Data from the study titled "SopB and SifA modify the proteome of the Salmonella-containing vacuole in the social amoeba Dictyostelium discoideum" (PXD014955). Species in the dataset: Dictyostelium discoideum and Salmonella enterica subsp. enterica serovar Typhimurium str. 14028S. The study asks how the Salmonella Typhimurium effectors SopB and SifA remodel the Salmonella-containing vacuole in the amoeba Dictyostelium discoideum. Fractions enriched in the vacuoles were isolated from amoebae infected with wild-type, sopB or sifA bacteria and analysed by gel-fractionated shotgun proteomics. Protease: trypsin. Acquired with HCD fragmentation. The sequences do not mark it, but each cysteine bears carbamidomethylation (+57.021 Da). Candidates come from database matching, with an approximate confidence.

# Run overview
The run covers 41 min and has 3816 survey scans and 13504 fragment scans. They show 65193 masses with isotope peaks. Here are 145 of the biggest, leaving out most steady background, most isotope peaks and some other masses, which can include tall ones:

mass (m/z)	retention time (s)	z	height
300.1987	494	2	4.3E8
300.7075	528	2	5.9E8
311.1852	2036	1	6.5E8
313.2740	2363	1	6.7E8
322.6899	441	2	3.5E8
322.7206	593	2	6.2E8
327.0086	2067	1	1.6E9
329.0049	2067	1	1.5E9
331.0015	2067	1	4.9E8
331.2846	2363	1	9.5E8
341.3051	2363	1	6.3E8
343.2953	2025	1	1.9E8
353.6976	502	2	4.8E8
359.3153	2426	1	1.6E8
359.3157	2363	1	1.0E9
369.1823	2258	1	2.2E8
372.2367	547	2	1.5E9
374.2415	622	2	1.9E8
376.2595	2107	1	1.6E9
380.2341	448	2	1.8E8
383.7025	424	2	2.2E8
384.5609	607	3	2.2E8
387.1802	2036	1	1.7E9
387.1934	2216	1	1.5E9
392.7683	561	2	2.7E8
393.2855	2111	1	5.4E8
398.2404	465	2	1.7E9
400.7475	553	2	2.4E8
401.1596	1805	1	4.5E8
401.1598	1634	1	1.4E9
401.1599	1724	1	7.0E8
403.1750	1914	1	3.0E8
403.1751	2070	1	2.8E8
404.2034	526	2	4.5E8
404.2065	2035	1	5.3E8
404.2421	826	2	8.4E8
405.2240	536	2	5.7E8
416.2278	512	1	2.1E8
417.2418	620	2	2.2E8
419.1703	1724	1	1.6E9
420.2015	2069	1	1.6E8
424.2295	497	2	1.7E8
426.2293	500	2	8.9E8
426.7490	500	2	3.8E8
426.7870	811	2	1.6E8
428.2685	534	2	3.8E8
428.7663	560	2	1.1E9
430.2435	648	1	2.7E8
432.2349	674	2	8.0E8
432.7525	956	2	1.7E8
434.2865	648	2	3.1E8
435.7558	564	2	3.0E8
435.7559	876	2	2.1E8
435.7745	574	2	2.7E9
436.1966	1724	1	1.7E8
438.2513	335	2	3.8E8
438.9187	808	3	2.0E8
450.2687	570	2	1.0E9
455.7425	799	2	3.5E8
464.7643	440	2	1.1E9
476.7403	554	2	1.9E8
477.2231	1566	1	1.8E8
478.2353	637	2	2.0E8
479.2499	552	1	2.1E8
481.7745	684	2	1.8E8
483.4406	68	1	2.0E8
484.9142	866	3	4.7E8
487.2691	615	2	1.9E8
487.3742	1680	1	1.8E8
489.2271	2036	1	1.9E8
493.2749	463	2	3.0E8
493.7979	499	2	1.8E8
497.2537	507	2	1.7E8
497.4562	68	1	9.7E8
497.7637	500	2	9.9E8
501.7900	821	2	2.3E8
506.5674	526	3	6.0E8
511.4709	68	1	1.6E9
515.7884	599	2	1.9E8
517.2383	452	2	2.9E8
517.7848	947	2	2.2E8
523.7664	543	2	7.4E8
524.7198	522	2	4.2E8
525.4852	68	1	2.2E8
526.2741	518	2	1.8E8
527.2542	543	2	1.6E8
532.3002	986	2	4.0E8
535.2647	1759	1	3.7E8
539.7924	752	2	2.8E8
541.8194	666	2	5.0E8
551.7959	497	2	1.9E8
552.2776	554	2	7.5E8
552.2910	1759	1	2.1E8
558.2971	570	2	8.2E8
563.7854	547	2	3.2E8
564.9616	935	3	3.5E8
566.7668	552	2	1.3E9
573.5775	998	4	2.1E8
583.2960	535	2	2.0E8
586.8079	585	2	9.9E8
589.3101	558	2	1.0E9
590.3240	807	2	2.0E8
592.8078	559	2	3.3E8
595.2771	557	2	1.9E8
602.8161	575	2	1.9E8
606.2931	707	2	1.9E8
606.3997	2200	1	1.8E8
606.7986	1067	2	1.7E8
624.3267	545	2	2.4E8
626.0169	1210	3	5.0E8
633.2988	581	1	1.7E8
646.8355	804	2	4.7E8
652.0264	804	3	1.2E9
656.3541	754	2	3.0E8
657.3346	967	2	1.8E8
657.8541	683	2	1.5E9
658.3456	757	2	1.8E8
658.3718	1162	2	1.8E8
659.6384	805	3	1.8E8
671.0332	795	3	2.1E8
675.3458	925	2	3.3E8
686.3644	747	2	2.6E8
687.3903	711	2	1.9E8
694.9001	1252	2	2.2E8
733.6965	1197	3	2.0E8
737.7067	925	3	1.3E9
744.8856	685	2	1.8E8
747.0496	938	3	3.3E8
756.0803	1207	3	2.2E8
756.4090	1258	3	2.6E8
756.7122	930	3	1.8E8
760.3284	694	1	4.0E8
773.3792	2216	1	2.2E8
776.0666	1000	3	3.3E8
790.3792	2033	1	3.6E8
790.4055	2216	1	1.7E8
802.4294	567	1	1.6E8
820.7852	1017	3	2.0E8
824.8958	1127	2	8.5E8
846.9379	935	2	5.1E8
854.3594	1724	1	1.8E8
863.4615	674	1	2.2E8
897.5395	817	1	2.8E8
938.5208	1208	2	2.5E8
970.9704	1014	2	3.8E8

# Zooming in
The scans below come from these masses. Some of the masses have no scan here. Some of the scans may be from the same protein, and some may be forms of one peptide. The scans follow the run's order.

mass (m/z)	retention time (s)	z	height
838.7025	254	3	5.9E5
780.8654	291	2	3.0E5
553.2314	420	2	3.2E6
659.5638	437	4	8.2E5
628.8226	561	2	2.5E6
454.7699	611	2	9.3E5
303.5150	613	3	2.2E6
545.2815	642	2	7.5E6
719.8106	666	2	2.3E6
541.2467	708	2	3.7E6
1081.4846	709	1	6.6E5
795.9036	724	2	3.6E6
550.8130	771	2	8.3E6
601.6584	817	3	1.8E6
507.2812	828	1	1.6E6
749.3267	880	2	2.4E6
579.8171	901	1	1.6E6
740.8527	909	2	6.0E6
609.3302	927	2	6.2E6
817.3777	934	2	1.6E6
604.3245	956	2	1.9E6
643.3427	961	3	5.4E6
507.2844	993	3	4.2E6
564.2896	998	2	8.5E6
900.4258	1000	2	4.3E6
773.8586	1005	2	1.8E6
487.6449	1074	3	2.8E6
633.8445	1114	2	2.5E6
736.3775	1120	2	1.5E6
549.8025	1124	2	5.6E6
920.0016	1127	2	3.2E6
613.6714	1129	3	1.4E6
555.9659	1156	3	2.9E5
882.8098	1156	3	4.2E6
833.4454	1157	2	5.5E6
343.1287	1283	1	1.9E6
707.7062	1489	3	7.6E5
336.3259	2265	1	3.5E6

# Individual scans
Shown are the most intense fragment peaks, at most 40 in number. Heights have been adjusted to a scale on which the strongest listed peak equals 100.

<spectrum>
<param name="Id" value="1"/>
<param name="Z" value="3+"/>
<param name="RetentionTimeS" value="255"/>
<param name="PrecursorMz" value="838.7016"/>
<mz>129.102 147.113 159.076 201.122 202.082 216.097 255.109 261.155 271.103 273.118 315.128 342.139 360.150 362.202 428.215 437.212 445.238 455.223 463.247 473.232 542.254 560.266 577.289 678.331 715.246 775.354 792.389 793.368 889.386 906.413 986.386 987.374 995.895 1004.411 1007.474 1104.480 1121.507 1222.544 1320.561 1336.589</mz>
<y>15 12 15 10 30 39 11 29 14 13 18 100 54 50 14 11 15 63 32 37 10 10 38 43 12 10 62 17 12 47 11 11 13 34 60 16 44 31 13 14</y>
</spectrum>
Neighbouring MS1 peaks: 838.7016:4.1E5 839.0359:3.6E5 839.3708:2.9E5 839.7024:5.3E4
Putative peptide: ASNSISNSDSNTNTNTNNTNTTNK (prob. 99%)
Source protein: hydroxymethylglutaryl-CoA lyase (hmgL, Q54QI7)
Ions assigned:
147.113 y1
261.155 y2
362.202 y3
463.247 y4
577.289 y5
678.331 y6
792.389 y7
906.413 y8
1007.474 y9
1121.507 y10
1222.544 y11
1336.589 y12
159.076 b2
273.118 b3
360.150 b4
473.232 b5
560.266 b6
129.102 y1-H2O
445.238 y4-H2O
775.354 y7-NH3
889.386 y8-NH3
1104.480 y10-NH3
255.109 b3-H2O
342.139 b4-H2O
455.223 b5-H2O
542.254 b6-H2O
201.122 int. SI
202.082 int. SN
216.097 int. NT

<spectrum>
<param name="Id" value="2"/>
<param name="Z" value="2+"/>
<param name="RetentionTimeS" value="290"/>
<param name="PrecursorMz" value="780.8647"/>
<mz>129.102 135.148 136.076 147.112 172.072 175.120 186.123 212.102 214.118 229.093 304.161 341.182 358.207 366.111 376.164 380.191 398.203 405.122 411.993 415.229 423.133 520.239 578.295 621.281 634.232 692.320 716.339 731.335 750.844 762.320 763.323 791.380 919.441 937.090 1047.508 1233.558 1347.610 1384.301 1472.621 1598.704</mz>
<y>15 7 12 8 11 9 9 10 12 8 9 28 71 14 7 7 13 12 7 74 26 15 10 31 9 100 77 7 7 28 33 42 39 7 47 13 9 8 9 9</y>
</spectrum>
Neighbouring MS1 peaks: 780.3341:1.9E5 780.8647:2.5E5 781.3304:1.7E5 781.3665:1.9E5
Putative peptide: VNNGEQQVATSEER (prob. 99%)
Source protein: Uncharacterized protein DDB_G0288133 (DDB_G0288133, Q54JD4)
Ions assigned:
175.120 y1
304.161 y2
520.239 y4
621.281 y5
692.320 y6
791.380 y7
919.441 y8
1047.508 y9
1233.558 y11
1347.610 y12
731.335 y13^2
214.118 b2
186.123 a2

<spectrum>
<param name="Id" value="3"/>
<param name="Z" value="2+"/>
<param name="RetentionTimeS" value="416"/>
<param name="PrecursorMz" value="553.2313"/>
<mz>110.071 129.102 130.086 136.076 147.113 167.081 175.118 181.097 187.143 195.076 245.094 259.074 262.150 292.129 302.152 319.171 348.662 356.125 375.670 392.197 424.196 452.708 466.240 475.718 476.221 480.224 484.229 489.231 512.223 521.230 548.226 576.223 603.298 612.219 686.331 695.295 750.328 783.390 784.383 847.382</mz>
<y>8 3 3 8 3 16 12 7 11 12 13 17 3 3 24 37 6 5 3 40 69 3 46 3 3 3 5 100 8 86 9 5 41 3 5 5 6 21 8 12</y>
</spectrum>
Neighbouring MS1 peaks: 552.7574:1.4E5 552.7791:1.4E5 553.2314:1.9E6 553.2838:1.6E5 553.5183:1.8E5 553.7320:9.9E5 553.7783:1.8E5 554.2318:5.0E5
Putative peptide: [Gln->pyro-Glu]-QM[Oxidation]PM[Oxidation]HFGSR (prob. 99%)
Source protein: 2-oxoisovalerate dehydrogenase subunit alpha, mitochondrial (bkdA, Q54M22)
Ions assigned:
175.118 y1
262.150 y2
319.171 y3
466.240 y4
603.298 y5
302.152 y5^2
750.328 y6
375.670 y6^2
847.382 y7
424.196 y7^2
259.074 b2
356.125 b3
686.331 y6-CH4SO
783.390 y7-CH4SO
392.197 y7-CH4SO^2
195.076 b2-CH4SO
292.129 b3-CH4SO
576.223 b5-CH4SO
521.230 precursor-CH4SO^2
245.094 int. M[Oxidation]P
110.071 imm(H)

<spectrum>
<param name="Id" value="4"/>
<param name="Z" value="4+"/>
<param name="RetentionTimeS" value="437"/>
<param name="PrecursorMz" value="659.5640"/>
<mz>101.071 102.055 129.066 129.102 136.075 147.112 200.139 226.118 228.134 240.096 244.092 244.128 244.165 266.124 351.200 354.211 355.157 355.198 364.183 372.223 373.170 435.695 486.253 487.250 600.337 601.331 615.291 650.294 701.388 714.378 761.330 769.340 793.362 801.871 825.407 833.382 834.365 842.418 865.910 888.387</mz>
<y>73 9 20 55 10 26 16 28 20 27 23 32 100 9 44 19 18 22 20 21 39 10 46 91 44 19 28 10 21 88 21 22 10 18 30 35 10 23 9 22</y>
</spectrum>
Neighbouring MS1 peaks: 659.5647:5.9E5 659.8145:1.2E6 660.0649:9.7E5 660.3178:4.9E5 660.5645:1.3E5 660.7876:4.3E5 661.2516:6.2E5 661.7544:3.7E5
Putative peptide: DKEIEGTDQQQHQQQQNIDQPK (prob. 99%)
Source protein: Glucosidase 2 subunit beta (DDB_G0271120, Q55BK1)
Ions assigned:
147.112 y1
244.165 y2
372.223 y3
487.250 y4
600.337 y5
714.378 y6
244.128 b2
373.170 b3
486.253 b4
615.291 b5
888.387 b8
769.340 b13^2
833.382 b14^2
129.102 y1-H2O
354.211 y3-H2O
355.198 y3-NH3
825.407 y7-NH3
801.871 y13-NH3^2
865.910 y14-NH3^2
226.118 b2-H2O
355.157 b3-H2O
435.695 b8-H2O^2
200.139 int. NI-CO
228.134 int. NI
244.092 int. DQ
266.124 int. QH
101.071 imm(Q)
102.055 imm(E)

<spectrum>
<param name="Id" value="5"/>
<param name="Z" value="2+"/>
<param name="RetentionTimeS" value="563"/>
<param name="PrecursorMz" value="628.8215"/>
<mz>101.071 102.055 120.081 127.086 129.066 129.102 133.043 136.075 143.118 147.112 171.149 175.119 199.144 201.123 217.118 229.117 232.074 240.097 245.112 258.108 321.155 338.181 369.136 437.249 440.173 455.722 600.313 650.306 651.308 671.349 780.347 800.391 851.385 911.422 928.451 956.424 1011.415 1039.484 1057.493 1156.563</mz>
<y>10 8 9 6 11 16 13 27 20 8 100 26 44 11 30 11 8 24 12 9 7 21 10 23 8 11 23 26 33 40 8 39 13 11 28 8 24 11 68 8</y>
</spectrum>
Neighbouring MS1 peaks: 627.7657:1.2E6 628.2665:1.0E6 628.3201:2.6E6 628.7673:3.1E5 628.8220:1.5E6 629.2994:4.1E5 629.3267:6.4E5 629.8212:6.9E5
Putative peptide: VVEQEAYVYR as its M+1 isotope (prob. 99%)
Source protein: Eukaryotic translation initiation factor 3 subunit E (eif3E, Q54CC5)
Ions assigned:
175.119 y1
338.181 y2
437.249 y3
600.313 y4
671.349 y5
800.391 y6
928.451 y7
1057.493 y8
1156.563 y9
199.144 b2
321.155 y2-NH3
911.422 y7-NH3
455.722 y7-H2O^2
1039.484 y8-H2O
171.149 a2
201.123 int. VE-CO
229.117 int. VE
240.097 int. EQ-H2O
258.108 int. EQ
101.071 imm(Q)
102.055 imm(E)
136.075 imm(Y)

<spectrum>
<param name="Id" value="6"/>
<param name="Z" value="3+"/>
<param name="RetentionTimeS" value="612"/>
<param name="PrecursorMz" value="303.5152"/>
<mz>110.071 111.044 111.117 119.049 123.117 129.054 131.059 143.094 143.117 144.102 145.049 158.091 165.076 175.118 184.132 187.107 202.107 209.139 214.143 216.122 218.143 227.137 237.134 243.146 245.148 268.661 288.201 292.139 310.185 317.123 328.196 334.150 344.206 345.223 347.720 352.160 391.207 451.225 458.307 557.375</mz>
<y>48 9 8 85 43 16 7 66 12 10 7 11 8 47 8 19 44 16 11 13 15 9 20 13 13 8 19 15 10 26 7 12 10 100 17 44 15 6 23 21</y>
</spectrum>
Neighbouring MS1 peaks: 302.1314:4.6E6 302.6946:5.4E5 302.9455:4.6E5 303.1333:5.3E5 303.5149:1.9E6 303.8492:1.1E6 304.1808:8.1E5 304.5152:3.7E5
Putative peptide: DVHVLGLR (prob. 99%)
Source protein: D-3-phosphoglycerate dehydrogenase (serA, Q54UH8)
Ions assigned:
175.118 y1
288.201 y2
345.223 y3
458.307 y4
557.375 y5
347.720 y6^2
352.160 b3
451.225 b4
158.091 y1-NH3
328.196 y3-NH3
334.150 b3-H2O
187.107 a2
209.139 int. VH-CO
237.134 int. VH
110.071 imm(H)

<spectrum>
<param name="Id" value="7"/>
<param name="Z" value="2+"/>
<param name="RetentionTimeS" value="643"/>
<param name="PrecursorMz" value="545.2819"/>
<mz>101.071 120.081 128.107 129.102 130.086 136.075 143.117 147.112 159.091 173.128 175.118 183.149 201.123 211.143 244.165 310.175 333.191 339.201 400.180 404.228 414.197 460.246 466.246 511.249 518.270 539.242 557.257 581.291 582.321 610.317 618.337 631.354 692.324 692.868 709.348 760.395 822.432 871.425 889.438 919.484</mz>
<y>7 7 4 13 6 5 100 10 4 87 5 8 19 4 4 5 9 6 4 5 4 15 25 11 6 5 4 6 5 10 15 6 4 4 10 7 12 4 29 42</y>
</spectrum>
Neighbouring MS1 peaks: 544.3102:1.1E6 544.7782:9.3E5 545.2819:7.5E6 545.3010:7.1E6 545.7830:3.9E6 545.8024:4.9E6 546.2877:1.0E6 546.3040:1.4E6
Putative peptide: TVEEINAWK (prob. 99%)
Source protein: 2-oxoisovalerate dehydrogenase subunit alpha, mitochondrial (bkdA, Q54M22)
Ions assigned:
147.112 y1
333.191 y2
404.228 y3
518.270 y4
631.354 y5
760.395 y6
889.438 y7
201.123 b2
129.102 y1-H2O
130.086 y1-NH3
871.425 y7-H2O
173.128 a2
159.091 imm(W)

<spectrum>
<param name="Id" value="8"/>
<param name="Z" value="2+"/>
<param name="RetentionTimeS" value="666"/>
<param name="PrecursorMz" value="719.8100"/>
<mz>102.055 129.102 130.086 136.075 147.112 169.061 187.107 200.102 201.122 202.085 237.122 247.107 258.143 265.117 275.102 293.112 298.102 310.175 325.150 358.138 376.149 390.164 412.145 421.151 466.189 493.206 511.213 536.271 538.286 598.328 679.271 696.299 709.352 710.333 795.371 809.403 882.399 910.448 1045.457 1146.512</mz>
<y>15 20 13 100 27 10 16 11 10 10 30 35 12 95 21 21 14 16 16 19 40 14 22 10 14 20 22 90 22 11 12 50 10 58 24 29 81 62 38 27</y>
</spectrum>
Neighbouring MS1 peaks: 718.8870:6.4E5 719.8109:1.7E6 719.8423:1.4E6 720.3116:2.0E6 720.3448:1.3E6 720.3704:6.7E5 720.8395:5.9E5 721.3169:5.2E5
Putative peptide: EYTYSVCPYEK (prob. 98%)
Source protein: Glucosidase 2 subunit beta (DDB_G0271120, Q55BK1)
Ions assigned:
147.112 y1
536.271 y4
696.299 y5
795.371 y6
882.399 y7
1045.457 y8
1146.512 y9
293.112 b2
129.102 y1-H2O
130.086 y1-NH3
258.143 y2-H2O
679.271 y5-NH3
275.102 b2-H2O
376.149 b3-H2O
102.055 a1
265.117 a2
187.107 int. SV
390.164 int. PYE
421.151 int. CPY
136.075 imm(Y)

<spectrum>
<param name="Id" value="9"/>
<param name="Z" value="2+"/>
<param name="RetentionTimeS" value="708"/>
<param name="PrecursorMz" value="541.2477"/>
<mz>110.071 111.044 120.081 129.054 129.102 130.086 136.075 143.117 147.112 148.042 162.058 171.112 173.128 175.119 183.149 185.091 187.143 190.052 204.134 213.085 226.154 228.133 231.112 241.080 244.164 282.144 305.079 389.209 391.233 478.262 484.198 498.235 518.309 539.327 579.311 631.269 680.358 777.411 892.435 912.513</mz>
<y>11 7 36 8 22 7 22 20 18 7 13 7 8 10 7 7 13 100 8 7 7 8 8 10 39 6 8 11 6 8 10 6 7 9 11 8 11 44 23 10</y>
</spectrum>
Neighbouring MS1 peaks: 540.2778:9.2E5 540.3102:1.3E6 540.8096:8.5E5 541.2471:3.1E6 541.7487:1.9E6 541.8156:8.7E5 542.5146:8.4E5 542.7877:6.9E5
Putative peptide: [Acetyl]-M[Oxidation]DPTTSFPK (prob. 99%)
Source protein: D-3-phosphoglycerate dehydrogenase (serA, Q54UH8)
Ions assigned:
147.112 y1
244.164 y2
391.233 y3
478.262 y4
579.311 y5
680.358 y6
777.411 y7
389.209 y7^2
892.435 y8
190.052 b1
305.079 b2
129.102 y1-H2O
130.086 y1-NH3
226.154 y2-H2O
241.080 b2-CH4SO
162.058 a1
185.091 int. DP-CO
213.085 int. DP
120.081 imm(F)

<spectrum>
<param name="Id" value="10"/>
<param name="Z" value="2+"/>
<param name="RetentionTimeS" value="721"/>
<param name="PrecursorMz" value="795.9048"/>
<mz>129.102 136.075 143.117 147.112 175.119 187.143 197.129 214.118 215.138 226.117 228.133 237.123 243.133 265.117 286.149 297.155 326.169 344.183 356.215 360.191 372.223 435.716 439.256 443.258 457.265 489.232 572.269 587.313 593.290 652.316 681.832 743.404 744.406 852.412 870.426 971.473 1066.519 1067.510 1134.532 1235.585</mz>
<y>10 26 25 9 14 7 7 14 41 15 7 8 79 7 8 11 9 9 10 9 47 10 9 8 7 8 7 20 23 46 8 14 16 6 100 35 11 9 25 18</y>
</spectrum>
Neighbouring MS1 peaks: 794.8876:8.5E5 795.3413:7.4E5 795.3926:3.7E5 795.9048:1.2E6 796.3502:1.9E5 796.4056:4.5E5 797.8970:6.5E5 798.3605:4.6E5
Putative peptide: LELTYTPADGSAPQK (prob. 99%)
Source protein: Isocitrate dehydrogenase [NADP] cytoplasmic (idhC, Q75JR3)
Ions assigned:
147.112 y1
372.223 y3
443.258 y4
587.313 y6
870.426 y9
435.716 y9^2
971.473 y10
1134.532 y11
1235.585 y12
243.133 b2
356.215 b3
457.265 b4
129.102 y1-H2O
852.412 y9-H2O
439.256 b4-H2O
215.138 a2
226.117 int. PQ
237.123 int. TY-CO
265.117 int. TY
297.155 int. APQ
136.075 imm(Y)

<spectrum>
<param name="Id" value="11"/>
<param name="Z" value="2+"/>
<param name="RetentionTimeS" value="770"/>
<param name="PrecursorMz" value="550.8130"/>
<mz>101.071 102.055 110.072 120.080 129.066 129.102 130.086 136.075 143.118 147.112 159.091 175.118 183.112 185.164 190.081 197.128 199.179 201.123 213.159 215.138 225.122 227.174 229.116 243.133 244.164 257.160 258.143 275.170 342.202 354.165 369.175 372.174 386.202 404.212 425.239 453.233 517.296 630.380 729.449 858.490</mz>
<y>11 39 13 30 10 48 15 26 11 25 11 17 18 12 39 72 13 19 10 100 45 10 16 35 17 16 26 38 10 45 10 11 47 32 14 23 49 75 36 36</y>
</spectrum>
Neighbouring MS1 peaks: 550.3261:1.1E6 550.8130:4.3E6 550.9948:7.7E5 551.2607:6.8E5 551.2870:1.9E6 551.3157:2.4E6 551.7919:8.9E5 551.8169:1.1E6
Putative peptide: ELEVLIEQK (prob. 99%)
Source protein: Glucosidase 2 subunit beta (DDB_G0271120, Q55BK1)
Ions assigned:
147.112 y1
275.170 y2
404.212 y3
517.296 y4
630.380 y5
729.449 y6
858.490 y7
243.133 b2
372.174 b3
129.102 y1-H2O
130.086 y1-NH3
257.160 y2-H2O
258.143 y2-NH3
386.202 y3-H2O
225.122 b2-H2O
354.165 b3-H2O
453.233 b4-H2O
102.055 a1
215.138 a2
185.164 int. VL-CO
199.179 int. LI-CO
201.123 int. EV-CO
213.159 int. VL
227.174 int. LI
229.116 int. EV
342.202 int. LEV
101.071 imm(Q)

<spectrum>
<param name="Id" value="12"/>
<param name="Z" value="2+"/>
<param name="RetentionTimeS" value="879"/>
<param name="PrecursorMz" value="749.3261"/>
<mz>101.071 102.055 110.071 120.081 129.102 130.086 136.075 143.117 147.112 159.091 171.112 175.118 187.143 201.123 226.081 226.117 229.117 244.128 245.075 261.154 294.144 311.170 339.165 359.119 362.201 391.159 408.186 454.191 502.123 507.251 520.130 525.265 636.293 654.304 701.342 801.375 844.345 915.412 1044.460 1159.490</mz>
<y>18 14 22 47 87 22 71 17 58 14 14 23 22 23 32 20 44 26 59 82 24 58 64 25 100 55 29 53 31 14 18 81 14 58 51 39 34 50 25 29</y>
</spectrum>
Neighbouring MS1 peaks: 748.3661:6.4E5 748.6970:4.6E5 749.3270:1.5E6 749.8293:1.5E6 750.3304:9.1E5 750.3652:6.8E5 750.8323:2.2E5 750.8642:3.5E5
Putative peptide: [Gln->pyro-Glu]-QNLDENFEYTNK (prob. 99%)
Source protein: 2-oxoisovalerate dehydrogenase subunit alpha, mitochondrial (bkdA, Q54M22)
Ions assigned:
147.112 y1
261.154 y2
362.201 y3
525.265 y4
654.304 y5
801.375 y6
915.412 y7
1044.460 y8
1159.490 y9
226.081 b2
339.165 b3
454.191 b4
844.345 b7
129.102 y1-H2O
130.086 y1-NH3
244.128 y2-NH3
507.251 y4-H2O
636.293 y5-H2O
311.170 a3
201.123 int. LD-CO
229.117 int. LD
245.075 int. DE
359.119 int. DEN
391.159 int. ENF
101.071 imm(Q)
102.055 imm(E)
120.081 imm(F)
136.075 imm(Y)

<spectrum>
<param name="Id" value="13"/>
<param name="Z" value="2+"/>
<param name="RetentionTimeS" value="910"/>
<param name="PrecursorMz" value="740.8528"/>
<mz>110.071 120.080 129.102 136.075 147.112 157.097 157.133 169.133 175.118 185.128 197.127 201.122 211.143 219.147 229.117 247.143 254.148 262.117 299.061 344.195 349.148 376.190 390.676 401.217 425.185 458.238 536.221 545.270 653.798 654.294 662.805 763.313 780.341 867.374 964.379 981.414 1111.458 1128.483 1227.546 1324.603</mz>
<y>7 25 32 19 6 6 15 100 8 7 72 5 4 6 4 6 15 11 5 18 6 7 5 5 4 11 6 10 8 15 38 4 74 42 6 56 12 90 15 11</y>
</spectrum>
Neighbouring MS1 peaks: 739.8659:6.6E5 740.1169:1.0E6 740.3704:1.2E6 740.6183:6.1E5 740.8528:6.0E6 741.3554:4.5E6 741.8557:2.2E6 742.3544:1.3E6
Putative peptide: GVPVFNSPFCNSR (prob. 99%)
Source protein: D-3-phosphoglycerate dehydrogenase (serA, Q54UH8)
Ions assigned:
175.118 y1
376.190 y3
536.221 y4
780.341 y6
390.676 y6^2
867.374 y7
981.414 y8
1128.483 y9
1227.546 y10
1324.603 y11
662.805 y11^2
157.097 b2
254.148 b3
763.313 y6-NH3
425.185 y7-H2O^2
964.379 y8-NH3
1111.458 y9-NH3
653.798 y11-H2O^2
654.294 y11-NH3^2
129.102 a2
169.133 int. VP-CO
197.127 int. VP
219.147 int. VF-CO
247.143 int. VF
262.117 int. FN
344.195 int. PVF
349.148 int. FNS
458.238 int. PVFN
545.270 int. PVFNS
120.080 imm(F)

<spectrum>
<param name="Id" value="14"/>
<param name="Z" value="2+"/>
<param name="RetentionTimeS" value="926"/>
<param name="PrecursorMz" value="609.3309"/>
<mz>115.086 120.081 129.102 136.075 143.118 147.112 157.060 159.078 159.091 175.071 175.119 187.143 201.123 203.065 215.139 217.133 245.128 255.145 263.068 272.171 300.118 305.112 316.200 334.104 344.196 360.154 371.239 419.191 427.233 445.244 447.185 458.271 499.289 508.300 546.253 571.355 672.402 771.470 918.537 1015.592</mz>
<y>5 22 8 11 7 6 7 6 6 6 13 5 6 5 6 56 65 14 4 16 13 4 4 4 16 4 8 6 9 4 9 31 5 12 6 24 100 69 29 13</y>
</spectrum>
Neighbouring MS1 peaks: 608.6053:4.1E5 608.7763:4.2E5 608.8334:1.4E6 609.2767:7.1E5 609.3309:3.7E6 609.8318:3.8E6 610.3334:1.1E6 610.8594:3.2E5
Putative peptide: SDPFVTISVPR (prob. 99%)
Source protein: C2 calcium/lipid-binding region-containing protein (DDB_G0269334, Q55E97)
Ions assigned:
175.119 y1
272.171 y2
371.239 y3
458.271 y4
571.355 y5
672.402 y6
771.470 y7
918.537 y8
1015.592 y9
508.300 y9^2
203.065 b2
300.118 b3
447.185 b4
546.253 b5
255.145 y2-NH3
499.289 y9-H2O^2
175.071 a2
419.191 a4
187.143 int. TI-CO
201.123 int. VT
215.139 int. TI
217.133 int. PF-CO
245.128 int. PF
344.196 int. PFV
360.154 int. DPF
445.244 int. PFVT
120.081 imm(F)

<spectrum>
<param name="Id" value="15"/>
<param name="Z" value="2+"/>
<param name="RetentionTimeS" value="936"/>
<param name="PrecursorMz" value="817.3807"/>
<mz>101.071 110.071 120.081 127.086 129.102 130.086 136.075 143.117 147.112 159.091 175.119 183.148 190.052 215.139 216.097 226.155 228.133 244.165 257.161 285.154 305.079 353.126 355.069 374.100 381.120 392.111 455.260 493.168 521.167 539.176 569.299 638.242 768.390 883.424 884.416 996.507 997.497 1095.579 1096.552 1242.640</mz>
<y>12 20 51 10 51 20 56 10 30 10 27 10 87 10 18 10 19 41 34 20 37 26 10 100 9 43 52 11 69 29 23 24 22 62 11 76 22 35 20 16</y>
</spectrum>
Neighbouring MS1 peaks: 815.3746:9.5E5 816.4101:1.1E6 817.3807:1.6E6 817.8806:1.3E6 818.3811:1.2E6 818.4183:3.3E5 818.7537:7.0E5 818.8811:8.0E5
Putative peptide: [Acetyl]-M[Oxidation]DSFVLDAQNPNPK (prob. 99%)
Source protein: COP9 signalosome complex subunit 3 (csn3, Q54E53)
Ions assigned:
147.112 y1
244.165 y2
455.260 y4
569.299 y5
768.390 y7
883.424 y8
996.507 y9
1095.579 y10
1242.640 y11
190.052 b1
305.079 b2
392.111 b3
539.176 b4
638.242 b5
129.102 y1-H2O
130.086 y1-NH3
226.155 y2-H2O
374.100 b3-H2O
521.167 b4-H2O
101.071 imm(Q)
120.081 imm(F)

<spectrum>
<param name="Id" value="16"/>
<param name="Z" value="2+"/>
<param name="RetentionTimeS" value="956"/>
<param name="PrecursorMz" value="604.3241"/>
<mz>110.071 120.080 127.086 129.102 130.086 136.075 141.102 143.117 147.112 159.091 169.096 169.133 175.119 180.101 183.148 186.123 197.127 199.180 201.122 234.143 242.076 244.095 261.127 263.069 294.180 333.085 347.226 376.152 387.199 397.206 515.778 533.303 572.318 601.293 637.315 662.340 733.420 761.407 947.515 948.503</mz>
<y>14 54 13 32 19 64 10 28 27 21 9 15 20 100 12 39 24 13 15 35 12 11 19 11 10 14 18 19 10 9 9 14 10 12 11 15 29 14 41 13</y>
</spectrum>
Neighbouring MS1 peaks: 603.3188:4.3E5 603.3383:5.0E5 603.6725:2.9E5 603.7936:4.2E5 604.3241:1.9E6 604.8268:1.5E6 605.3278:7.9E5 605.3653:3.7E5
Putative peptide: LM[Oxidation]DVSLWISK (prob. 99%)
Source protein: hydroxymethylglutaryl-CoA lyase (hmgL, Q54QI7)
Ions assigned:
147.112 y1
234.143 y2
347.226 y3
533.303 y4
733.420 y6
947.515 y8
261.127 b2
376.152 b3
129.102 y1-H2O
130.086 y1-NH3
197.127 b2-CH4SO
572.318 precursor-CH4SO^2
387.199 int. SLW
159.091 imm(W)

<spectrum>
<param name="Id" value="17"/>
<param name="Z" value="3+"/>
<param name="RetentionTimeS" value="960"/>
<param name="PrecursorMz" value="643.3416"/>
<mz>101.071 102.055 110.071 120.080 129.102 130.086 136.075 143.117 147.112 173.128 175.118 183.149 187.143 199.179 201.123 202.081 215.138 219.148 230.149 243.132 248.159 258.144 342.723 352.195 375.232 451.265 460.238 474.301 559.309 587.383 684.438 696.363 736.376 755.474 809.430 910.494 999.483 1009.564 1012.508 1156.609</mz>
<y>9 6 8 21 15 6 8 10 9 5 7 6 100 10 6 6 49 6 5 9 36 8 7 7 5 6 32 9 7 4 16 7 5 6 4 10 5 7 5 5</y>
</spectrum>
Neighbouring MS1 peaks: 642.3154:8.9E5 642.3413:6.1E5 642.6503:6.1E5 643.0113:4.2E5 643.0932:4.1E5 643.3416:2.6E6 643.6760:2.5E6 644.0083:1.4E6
Putative peptide: TLLENSNFVTLHVPDTK (prob. 99%)
Source protein: D-3-phosphoglycerate dehydrogenase (serA, Q54UH8)
Ions assigned:
147.112 y1
248.159 y2
460.238 y4
559.309 y5
696.363 y6
910.494 y8
1009.564 y9
736.376 y13^2
215.138 b2
129.102 y1-H2O
130.086 y1-NH3
230.149 y2-H2O
187.143 a2
173.128 int. VT-CO
201.123 int. VT
202.081 int. NS
243.132 int. LE
352.195 int. TLH
451.265 int. VTLH
102.055 imm(E)
110.071 imm(H)
120.080 imm(F)

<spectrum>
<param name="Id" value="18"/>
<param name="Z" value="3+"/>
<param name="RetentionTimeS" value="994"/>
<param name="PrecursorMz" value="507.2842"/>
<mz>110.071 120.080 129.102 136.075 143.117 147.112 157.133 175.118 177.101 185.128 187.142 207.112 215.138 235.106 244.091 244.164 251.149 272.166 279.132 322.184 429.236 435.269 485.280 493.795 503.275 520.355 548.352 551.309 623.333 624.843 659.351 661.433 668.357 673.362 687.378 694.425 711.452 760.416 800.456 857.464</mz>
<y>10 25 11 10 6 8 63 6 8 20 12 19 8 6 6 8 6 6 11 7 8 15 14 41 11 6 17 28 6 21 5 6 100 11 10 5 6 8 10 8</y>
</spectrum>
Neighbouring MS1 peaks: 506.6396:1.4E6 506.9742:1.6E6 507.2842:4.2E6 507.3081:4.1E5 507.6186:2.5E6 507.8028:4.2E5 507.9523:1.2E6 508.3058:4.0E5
Putative peptide: ALSFDQFALVRPR (prob. 99%)
Source protein: Large ribosomal subunit protein eL18 (rpl18, Q54VZ4)
Ions assigned:
175.118 y1
711.452 y6
493.795 y8^2
551.309 y9^2
668.357 y11^2
185.128 b2
624.843 b11^2
673.362 b12^2
694.425 y6-NH3
485.280 y8-NH3^2
659.351 y11-H2O^2
157.133 a2
244.164 a3
760.416 precursor^2
207.112 int. SF-CO
235.106 int. SF
244.091 int. DQ
120.080 imm(F)

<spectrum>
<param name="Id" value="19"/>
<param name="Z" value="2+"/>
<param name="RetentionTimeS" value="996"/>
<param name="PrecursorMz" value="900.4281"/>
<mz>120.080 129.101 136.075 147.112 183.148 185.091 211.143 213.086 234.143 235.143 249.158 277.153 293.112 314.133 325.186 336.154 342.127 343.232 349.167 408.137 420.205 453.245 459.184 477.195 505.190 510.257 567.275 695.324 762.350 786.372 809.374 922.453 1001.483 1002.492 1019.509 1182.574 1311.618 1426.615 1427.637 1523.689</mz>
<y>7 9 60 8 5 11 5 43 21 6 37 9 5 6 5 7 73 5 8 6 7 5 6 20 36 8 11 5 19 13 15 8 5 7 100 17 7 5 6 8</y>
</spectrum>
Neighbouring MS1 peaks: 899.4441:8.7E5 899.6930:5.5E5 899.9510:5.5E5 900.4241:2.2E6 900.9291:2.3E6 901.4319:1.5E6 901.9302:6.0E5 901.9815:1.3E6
Putative peptide: LYPDEYPLNQFADSK (prob. 99%)
Source protein: 2-oxoisovalerate dehydrogenase subunit alpha, mitochondrial (bkdA, Q54M22)
Ions assigned:
147.112 y1
234.143 y2
349.167 y3
420.205 y4
567.275 y5
695.324 y6
809.374 y7
922.453 y8
1019.509 y9
510.257 y9^2
1182.574 y10
1311.618 y11
1523.689 y13
762.350 y13^2
277.153 b2
129.101 y1-H2O
1002.492 y9-NH3
249.158 a2
183.148 int. PL-CO
185.091 int. PD-CO
211.143 int. PL
213.086 int. PD
293.112 int. EY
325.186 int. PLN
342.127 int. PDE
408.137 int. DEY
453.245 int. PLNQ
505.190 int. YPDE
120.080 imm(F)
136.075 imm(Y)

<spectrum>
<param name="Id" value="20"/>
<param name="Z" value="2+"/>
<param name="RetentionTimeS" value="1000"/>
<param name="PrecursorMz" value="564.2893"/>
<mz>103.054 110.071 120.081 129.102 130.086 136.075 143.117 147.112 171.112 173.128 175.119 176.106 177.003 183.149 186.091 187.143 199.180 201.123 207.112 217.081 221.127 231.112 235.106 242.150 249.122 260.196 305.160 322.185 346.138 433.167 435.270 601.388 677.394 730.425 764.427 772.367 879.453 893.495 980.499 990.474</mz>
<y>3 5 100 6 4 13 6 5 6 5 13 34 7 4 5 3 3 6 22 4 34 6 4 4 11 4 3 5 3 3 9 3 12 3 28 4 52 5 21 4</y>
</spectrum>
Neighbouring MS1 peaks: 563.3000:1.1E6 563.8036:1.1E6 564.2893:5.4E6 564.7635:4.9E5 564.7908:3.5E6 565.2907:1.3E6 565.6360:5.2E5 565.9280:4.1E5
Putative peptide: FTDSLELFR (prob. 99%)
Source protein: Guanine nucleotide-binding protein alpha-12 subunit (gpaL, Q54VG1)
Ions assigned:
175.119 y1
322.185 y2
435.270 y3
677.394 y5
764.427 y6
879.453 y7
980.499 y8
249.122 b2
305.160 y2-NH3
231.112 b2-H2O
346.138 b3-H2O
433.167 b4-H2O
221.127 a2
173.128 int. SL-CO
201.123 int. SL
217.081 int. TD
120.081 imm(F)

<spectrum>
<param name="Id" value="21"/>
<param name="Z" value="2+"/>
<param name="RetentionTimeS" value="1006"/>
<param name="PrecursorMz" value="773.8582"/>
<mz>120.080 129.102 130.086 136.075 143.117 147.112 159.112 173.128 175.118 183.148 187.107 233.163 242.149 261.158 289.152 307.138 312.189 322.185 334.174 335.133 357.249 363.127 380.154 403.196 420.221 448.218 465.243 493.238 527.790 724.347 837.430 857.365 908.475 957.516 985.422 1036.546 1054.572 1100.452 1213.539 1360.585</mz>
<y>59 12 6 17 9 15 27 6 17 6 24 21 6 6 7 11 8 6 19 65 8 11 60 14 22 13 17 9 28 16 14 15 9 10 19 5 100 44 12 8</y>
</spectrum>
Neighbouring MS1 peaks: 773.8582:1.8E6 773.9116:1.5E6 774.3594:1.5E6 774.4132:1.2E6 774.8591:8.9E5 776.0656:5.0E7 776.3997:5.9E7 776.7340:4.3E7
Putative peptide: SVFIDQCNNFFR (prob. 99%)
Source protein: COP9 signalosome complex subunit 3 (csn3, Q54E53)
Ions assigned:
175.118 y1
322.185 y2
857.365 y6
985.422 y7
1100.452 y8
1213.539 y9
187.107 b2
334.174 b3
159.112 a2
120.080 imm(F)

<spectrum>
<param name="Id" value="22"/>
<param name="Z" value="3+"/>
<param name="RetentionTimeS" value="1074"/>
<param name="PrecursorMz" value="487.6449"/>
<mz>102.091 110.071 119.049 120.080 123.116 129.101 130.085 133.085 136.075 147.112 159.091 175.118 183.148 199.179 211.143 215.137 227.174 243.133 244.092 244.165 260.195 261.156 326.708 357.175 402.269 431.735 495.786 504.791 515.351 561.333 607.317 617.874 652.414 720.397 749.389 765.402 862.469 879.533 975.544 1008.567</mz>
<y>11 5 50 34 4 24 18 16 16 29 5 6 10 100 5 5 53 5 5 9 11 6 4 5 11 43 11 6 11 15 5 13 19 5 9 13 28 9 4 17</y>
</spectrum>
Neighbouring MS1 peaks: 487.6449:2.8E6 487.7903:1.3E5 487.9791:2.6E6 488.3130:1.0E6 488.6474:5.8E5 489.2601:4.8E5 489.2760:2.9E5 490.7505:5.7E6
Putative peptide: ILLLENIHIAAIK (prob. 99%)
Source protein: D-3-phosphoglycerate dehydrogenase (serA, Q54UH8)
Ions assigned:
147.112 y1
260.195 y2
402.269 y4
515.351 y5
652.414 y6
326.708 y6^2
879.533 y8
1008.567 y9
504.791 y9^2
561.333 y10^2
617.874 y11^2
227.174 b2
129.101 y1-H2O
130.085 y1-NH3
495.786 y9-H2O^2
199.179 a2
215.137 int. LE-CO
243.133 int. LE
244.092 int. EN
357.175 int. LEN
110.071 imm(H)

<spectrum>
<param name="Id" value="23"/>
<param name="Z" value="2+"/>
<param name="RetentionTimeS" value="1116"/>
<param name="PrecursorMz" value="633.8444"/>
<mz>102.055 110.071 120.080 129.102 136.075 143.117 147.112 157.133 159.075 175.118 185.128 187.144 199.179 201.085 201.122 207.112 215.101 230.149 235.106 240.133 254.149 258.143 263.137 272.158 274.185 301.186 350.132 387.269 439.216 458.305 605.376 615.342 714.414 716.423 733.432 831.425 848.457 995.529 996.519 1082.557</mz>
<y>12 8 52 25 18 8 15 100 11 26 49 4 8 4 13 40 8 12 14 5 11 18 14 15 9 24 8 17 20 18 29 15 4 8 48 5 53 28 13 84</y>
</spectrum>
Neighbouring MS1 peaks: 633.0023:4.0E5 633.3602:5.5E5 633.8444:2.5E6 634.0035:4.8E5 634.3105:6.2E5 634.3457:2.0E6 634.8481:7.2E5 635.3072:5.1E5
Relative to scan 18, the neutral mass is about 253.16 Da lighter. Recurring here: that scan's b2 and y1. Moved by the same mass: that scan's y6 to 458.305 (y4 here).
Putative peptide: ALSFDQFALVR (prob. 99%)
Source protein: Large ribosomal subunit protein eL18 (rpl18, Q54VZ4)
Ions assigned:
175.118 y1
274.185 y2
387.269 y3
458.305 y4
605.376 y5
733.432 y6
848.457 y7
995.529 y8
1082.557 y9
185.128 b2
272.158 b3
831.425 y7-NH3
254.149 b3-H2O
157.133 a2
201.122 int. LS
207.112 int. SF-CO
235.106 int. SF
350.132 int. SFD
120.080 imm(F)

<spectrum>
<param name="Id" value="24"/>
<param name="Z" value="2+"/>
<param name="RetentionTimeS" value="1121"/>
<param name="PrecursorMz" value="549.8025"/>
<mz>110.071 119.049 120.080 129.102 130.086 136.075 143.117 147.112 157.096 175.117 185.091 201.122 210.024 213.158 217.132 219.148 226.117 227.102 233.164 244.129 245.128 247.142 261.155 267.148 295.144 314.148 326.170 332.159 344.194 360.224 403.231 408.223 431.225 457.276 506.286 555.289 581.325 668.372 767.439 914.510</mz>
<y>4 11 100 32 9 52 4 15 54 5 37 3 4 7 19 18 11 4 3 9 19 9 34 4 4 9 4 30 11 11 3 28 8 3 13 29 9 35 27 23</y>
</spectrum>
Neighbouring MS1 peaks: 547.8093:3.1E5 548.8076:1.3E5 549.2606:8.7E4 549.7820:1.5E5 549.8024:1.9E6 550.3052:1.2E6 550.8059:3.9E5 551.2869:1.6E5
Putative peptide: SPFVLFFNK (prob. 99%)
Source protein: Guanine nucleotide-binding protein alpha-12 subunit (gpaL, Q54VG1)
Ions assigned:
147.112 y1
261.155 y2
408.223 y3
555.289 y4
668.372 y5
767.439 y6
914.510 y7
506.286 y8^2
185.091 b2
332.159 b3
431.225 b4
129.102 y1-H2O
130.086 y1-NH3
244.129 y2-NH3
314.148 b3-H2O
157.096 a2
403.231 a4
213.158 int. VL
217.132 int. PF-CO
219.148 int. FV-CO
245.128 int. PF
247.142 int. FV
267.148 int. FF-CO
295.144 int. FF
344.194 int. PFV
360.224 int. FVL
457.276 int. PFVL
120.080 imm(F)

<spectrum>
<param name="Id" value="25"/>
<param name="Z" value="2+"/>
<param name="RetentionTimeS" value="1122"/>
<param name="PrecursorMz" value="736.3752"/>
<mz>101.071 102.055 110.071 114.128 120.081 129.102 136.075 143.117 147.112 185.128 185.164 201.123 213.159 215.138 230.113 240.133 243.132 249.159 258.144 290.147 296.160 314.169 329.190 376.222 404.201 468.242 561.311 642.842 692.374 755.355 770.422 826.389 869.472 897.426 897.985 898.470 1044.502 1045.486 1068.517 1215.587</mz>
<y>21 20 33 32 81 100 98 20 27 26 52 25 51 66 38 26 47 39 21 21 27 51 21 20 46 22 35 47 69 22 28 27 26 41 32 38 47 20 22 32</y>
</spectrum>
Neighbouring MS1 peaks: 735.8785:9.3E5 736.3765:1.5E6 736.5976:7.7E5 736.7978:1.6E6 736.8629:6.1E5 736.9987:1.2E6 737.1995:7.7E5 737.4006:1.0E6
Putative peptide: EIALFAAASESFSK as its M+1 isotope (prob. 99%)
Source protein: hydroxymethylglutaryl-CoA lyase (hmgL, Q54QI7)
Ions assigned:
147.112 y1
468.242 y4
755.355 y7
826.389 y8
897.426 y9
1044.502 y10
243.132 b2
314.169 b3
129.102 y1-H2O
296.160 b3-H2O
102.055 a1
215.138 a2
230.113 int. AAS
290.147 int. FAA
120.081 imm(F)

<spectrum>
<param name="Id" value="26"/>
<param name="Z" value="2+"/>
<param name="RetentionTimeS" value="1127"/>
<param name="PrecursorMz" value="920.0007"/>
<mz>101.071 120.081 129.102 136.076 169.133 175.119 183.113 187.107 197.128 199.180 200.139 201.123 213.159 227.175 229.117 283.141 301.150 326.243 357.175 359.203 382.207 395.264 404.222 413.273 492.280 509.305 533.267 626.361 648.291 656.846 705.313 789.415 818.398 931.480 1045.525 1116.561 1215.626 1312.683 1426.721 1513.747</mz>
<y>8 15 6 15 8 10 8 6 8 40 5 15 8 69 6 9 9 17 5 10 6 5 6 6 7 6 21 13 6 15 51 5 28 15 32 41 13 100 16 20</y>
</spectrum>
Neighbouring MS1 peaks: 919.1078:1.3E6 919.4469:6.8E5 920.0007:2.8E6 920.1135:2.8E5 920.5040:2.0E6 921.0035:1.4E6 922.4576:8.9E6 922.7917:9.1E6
Putative peptide: IIVSNPVANLLGDEQTR (prob. 99%)
Source protein: Isocitrate dehydrogenase [NADP] cytoplasmic (idhC, Q75JR3)
Ions assigned:
175.119 y1
404.222 y3
533.267 y4
648.291 y5
705.313 y6
818.398 y7
931.480 y8
1045.525 y9
1116.561 y10
1215.626 y11
1312.683 y12
656.846 y12^2
1426.721 y13
1513.747 y14
227.175 b2
326.243 b3
413.273 b4
395.264 b4-H2O
509.305 b5-H2O
199.180 a2
169.133 int. PV-CO
187.107 int. VS
197.128 int. PV
213.159 int. IV
283.141 int. VSN-H2O
301.150 int. VSN
382.207 int. NPVA
101.071 imm(Q)

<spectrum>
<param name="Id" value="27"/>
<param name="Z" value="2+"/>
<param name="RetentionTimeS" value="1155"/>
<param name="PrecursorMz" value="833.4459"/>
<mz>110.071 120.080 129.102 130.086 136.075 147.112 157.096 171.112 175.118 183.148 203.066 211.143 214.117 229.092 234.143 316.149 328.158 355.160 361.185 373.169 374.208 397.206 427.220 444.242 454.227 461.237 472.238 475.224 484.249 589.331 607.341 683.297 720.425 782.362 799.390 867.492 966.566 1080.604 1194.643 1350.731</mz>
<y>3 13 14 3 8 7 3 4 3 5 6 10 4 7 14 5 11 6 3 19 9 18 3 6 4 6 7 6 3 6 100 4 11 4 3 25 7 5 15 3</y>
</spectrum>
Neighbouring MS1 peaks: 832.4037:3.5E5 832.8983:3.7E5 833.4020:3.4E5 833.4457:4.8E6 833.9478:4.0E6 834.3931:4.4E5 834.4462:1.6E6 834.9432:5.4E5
Putative peptide: SDLGVNNVFIPLYSK (prob. 99%)
Source protein: Glucosidase 2 subunit beta (DDB_G0271120, Q55BK1)
Ions assigned:
147.112 y1
234.143 y2
397.206 y3
607.341 y5
720.425 y6
867.492 y7
966.566 y8
1080.604 y9
1194.643 y10
1350.731 y12
203.066 b2
316.149 b3
373.169 b4
472.238 b5
799.390 b8
129.102 y1-H2O
130.086 y1-NH3
589.331 y5-H2O
355.160 b4-H2O
454.227 b5-H2O
683.297 b7-NH3
782.362 b8-NH3
444.242 a5
157.096 int. GV
171.112 int. LG
183.148 int. IP-CO
211.143 int. IP
214.117 int. VN
229.092 int. NN
328.158 int. VNN
361.185 int. NVF
374.208 int. PLY
461.237 int. PLYS
475.224 int. NNVF
120.080 imm(F)
136.075 imm(Y)

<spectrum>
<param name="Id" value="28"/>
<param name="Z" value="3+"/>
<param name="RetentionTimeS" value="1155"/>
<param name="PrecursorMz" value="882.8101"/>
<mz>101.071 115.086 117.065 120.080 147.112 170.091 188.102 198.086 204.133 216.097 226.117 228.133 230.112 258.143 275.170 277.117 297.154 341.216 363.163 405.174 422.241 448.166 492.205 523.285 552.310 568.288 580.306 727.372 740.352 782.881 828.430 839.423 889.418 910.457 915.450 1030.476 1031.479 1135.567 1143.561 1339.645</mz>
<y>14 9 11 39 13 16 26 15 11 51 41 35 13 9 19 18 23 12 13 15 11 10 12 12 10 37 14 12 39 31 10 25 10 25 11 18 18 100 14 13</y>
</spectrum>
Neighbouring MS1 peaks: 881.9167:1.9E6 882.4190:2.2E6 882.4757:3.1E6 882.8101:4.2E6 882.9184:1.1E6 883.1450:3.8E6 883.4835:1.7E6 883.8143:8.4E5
Putative peptide: INLQTISSPLTTQLPQAVGSSYAQK as its M+1 isotope (prob. 90%)
Source protein: 2-oxoisovalerate dehydrogenase subunit alpha, mitochondrial (bkdA, Q54M22)
Ions assigned:
147.112 y1
275.170 y2
740.352 y7
839.423 y8
910.457 y9
1135.567 y11
568.288 y11^2
228.133 b2
341.216 b3
258.143 y2-NH3
552.310 b5-H2O
297.154 int. PQA
363.163 int. YAQ
101.071 imm(Q)

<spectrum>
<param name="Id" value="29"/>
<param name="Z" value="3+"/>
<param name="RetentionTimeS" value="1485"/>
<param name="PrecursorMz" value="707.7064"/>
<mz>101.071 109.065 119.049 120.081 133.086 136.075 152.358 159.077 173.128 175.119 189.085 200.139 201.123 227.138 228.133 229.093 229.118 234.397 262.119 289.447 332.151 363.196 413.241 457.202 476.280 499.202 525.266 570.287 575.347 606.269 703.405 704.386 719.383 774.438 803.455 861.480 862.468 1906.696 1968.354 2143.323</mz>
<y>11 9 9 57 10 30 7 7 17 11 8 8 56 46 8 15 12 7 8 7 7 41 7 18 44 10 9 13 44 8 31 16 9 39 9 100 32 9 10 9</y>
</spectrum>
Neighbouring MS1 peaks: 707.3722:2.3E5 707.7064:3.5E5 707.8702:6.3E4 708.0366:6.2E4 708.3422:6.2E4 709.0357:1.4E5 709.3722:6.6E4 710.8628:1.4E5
Putative peptide: DINNILSEFNVSAQVLSTR as its M+1 isotope (prob. 99%)
Source protein: D-3-phosphoglycerate dehydrogenase (serA, Q54UH8)
Ions assigned:
175.119 y1
363.196 y3
476.280 y4
575.347 y5
703.405 y6
774.438 y7
861.480 y8
229.118 b2
457.202 b4
570.287 b5
201.123 a2
159.077 int. SA
189.085 int. ST
200.139 int. IN-CO
228.133 int. IN
229.093 int. NN
262.119 int. FN
101.071 imm(Q)
120.081 imm(F)

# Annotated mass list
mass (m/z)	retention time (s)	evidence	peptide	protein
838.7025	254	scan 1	ASNSISNSDSNTNTNTNNTNTTNK	hmgL
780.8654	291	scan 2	VNNGEQQVATSEER	DDB_G0288133
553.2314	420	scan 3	[Gln->pyro-Glu]-QM[Oxidation]PM[Oxidation]HFGSR	bkdA
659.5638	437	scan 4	DKEIEGTDQQQHQQQQNIDQPK	Glucosidase 2 subunit beta (Q55BK1)
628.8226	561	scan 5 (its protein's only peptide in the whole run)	VVEQEAYVYR as its M+1 isotope	eif3E (rests on one peptide)
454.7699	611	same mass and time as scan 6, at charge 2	DVHVLGLR	serA
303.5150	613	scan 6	DVHVLGLR	serA
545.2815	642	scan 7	TVEEINAWK	bkdA
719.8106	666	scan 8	EYTYSVCPYEK	Glucosidase 2 subunit beta (Q55BK1)
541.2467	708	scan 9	[Acetyl]-M[Oxidation]DPTTSFPK	serA
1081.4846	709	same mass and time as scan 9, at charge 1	[Acetyl]-M[Oxidation]DPTTSFPK	serA
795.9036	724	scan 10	LELTYTPADGSAPQK	idhC
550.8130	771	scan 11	ELEVLIEQK	Glucosidase 2 subunit beta (Q55BK1)
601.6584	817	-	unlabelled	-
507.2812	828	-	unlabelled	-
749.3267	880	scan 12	[Gln->pyro-Glu]-QNLDENFEYTNK	bkdA
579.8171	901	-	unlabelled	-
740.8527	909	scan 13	GVPVFNSPFCNSR	serA
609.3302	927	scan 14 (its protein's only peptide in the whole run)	SDPFVTISVPR	C2 calcium/lipid-binding region-containing protein (Q55E97) (rests on one peptide)
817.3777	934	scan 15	[Acetyl]-M[Oxidation]DSFVLDAQNPNPK	csn3
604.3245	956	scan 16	LM[Oxidation]DVSLWISK	hmgL
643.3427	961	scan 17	TLLENSNFVTLHVPDTK	serA
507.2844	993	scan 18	ALSFDQFALVRPR	rpl18
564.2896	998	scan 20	FTDSLELFR	gpaL
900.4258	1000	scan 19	LYPDEYPLNQFADSK	bkdA
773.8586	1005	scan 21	SVFIDQCNNFFR	csn3
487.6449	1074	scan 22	ILLLENIHIAAIK	serA
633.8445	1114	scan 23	ALSFDQFALVR	rpl18
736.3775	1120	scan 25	EIALFAAASESFSK as its M+1 isotope	hmgL
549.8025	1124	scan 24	SPFVLFFNK	gpaL
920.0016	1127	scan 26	IIVSNPVANLLGDEQTR	idhC
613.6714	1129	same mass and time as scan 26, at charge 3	IIVSNPVANLLGDEQTR	idhC
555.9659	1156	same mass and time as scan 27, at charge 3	SDLGVNNVFIPLYSK	Glucosidase 2 subunit beta (Q55BK1)
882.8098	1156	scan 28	INLQTISSPLTTQLPQAVGSSYAQK as its M+1 isotope	bkdA
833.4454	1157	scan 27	SDLGVNNVFIPLYSK	Glucosidase 2 subunit beta (Q55BK1)
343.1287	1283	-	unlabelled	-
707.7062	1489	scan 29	DINNILSEFNVSAQVLSTR as its M+1 isotope	serA
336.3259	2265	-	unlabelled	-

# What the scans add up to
- Scans 1, 16 and 25: 3 peptides of hydroxymethylglutaryl-CoA lyase (hmgL, Q54QI7). These scans cover residues 144-157, 320-329 and 347-370 of its 406 residues.
- Scans 3, 7, 12, 19 and 28: 5 peptides of 2-oxoisovalerate dehydrogenase subunit alpha, mitochondrial (bkdA, Q54M22). These scans cover residues 43-54, 178-186, 188-212, 336-344 and 422-436 of its 441 residues.
- Scans 4, 8, 11 and 27: 4 peptides of Glucosidase 2 subunit beta (DDB_G0271120, Q55BK1). These scans cover residues 180-188, 207-228, 406-420 and 428-438 of its 524 residues.
- Scans 6, 9, 13, 17, 22 and 29: 6 peptides of D-3-phosphoglycerate dehydrogenase (serA, Q54UH8). These scans cover residues 1-9, 14-26, 53-60, 98-110, 199-215 and 354-372 of its 407 residues.
- Scans 10 and 26: 2 peptides of Isocitrate dehydrogenase [NADP] cytoplasmic (idhC, Q75JR3). These scans cover residues 5-21 and 153-167 of its 412 residues.
- Scans 15 and 21: 2 peptides of COP9 signalosome complex subunit 3 (csn3, Q54E53). These scans cover residues 1-14 and 65-76 of its 418 residues.
- Scans 18 and 23: 2 peptides of Large ribosomal subunit protein eL18 (rpl18, Q54VZ4). These scans cover residues 119-131 of its 181 residues.
- Scans 20 and 24: 2 peptides of Guanine nucleotide-binding protein alpha-12 subunit (gpaL, Q54VG1). These scans cover residues 246-254 and 265-273 of its 354 residues.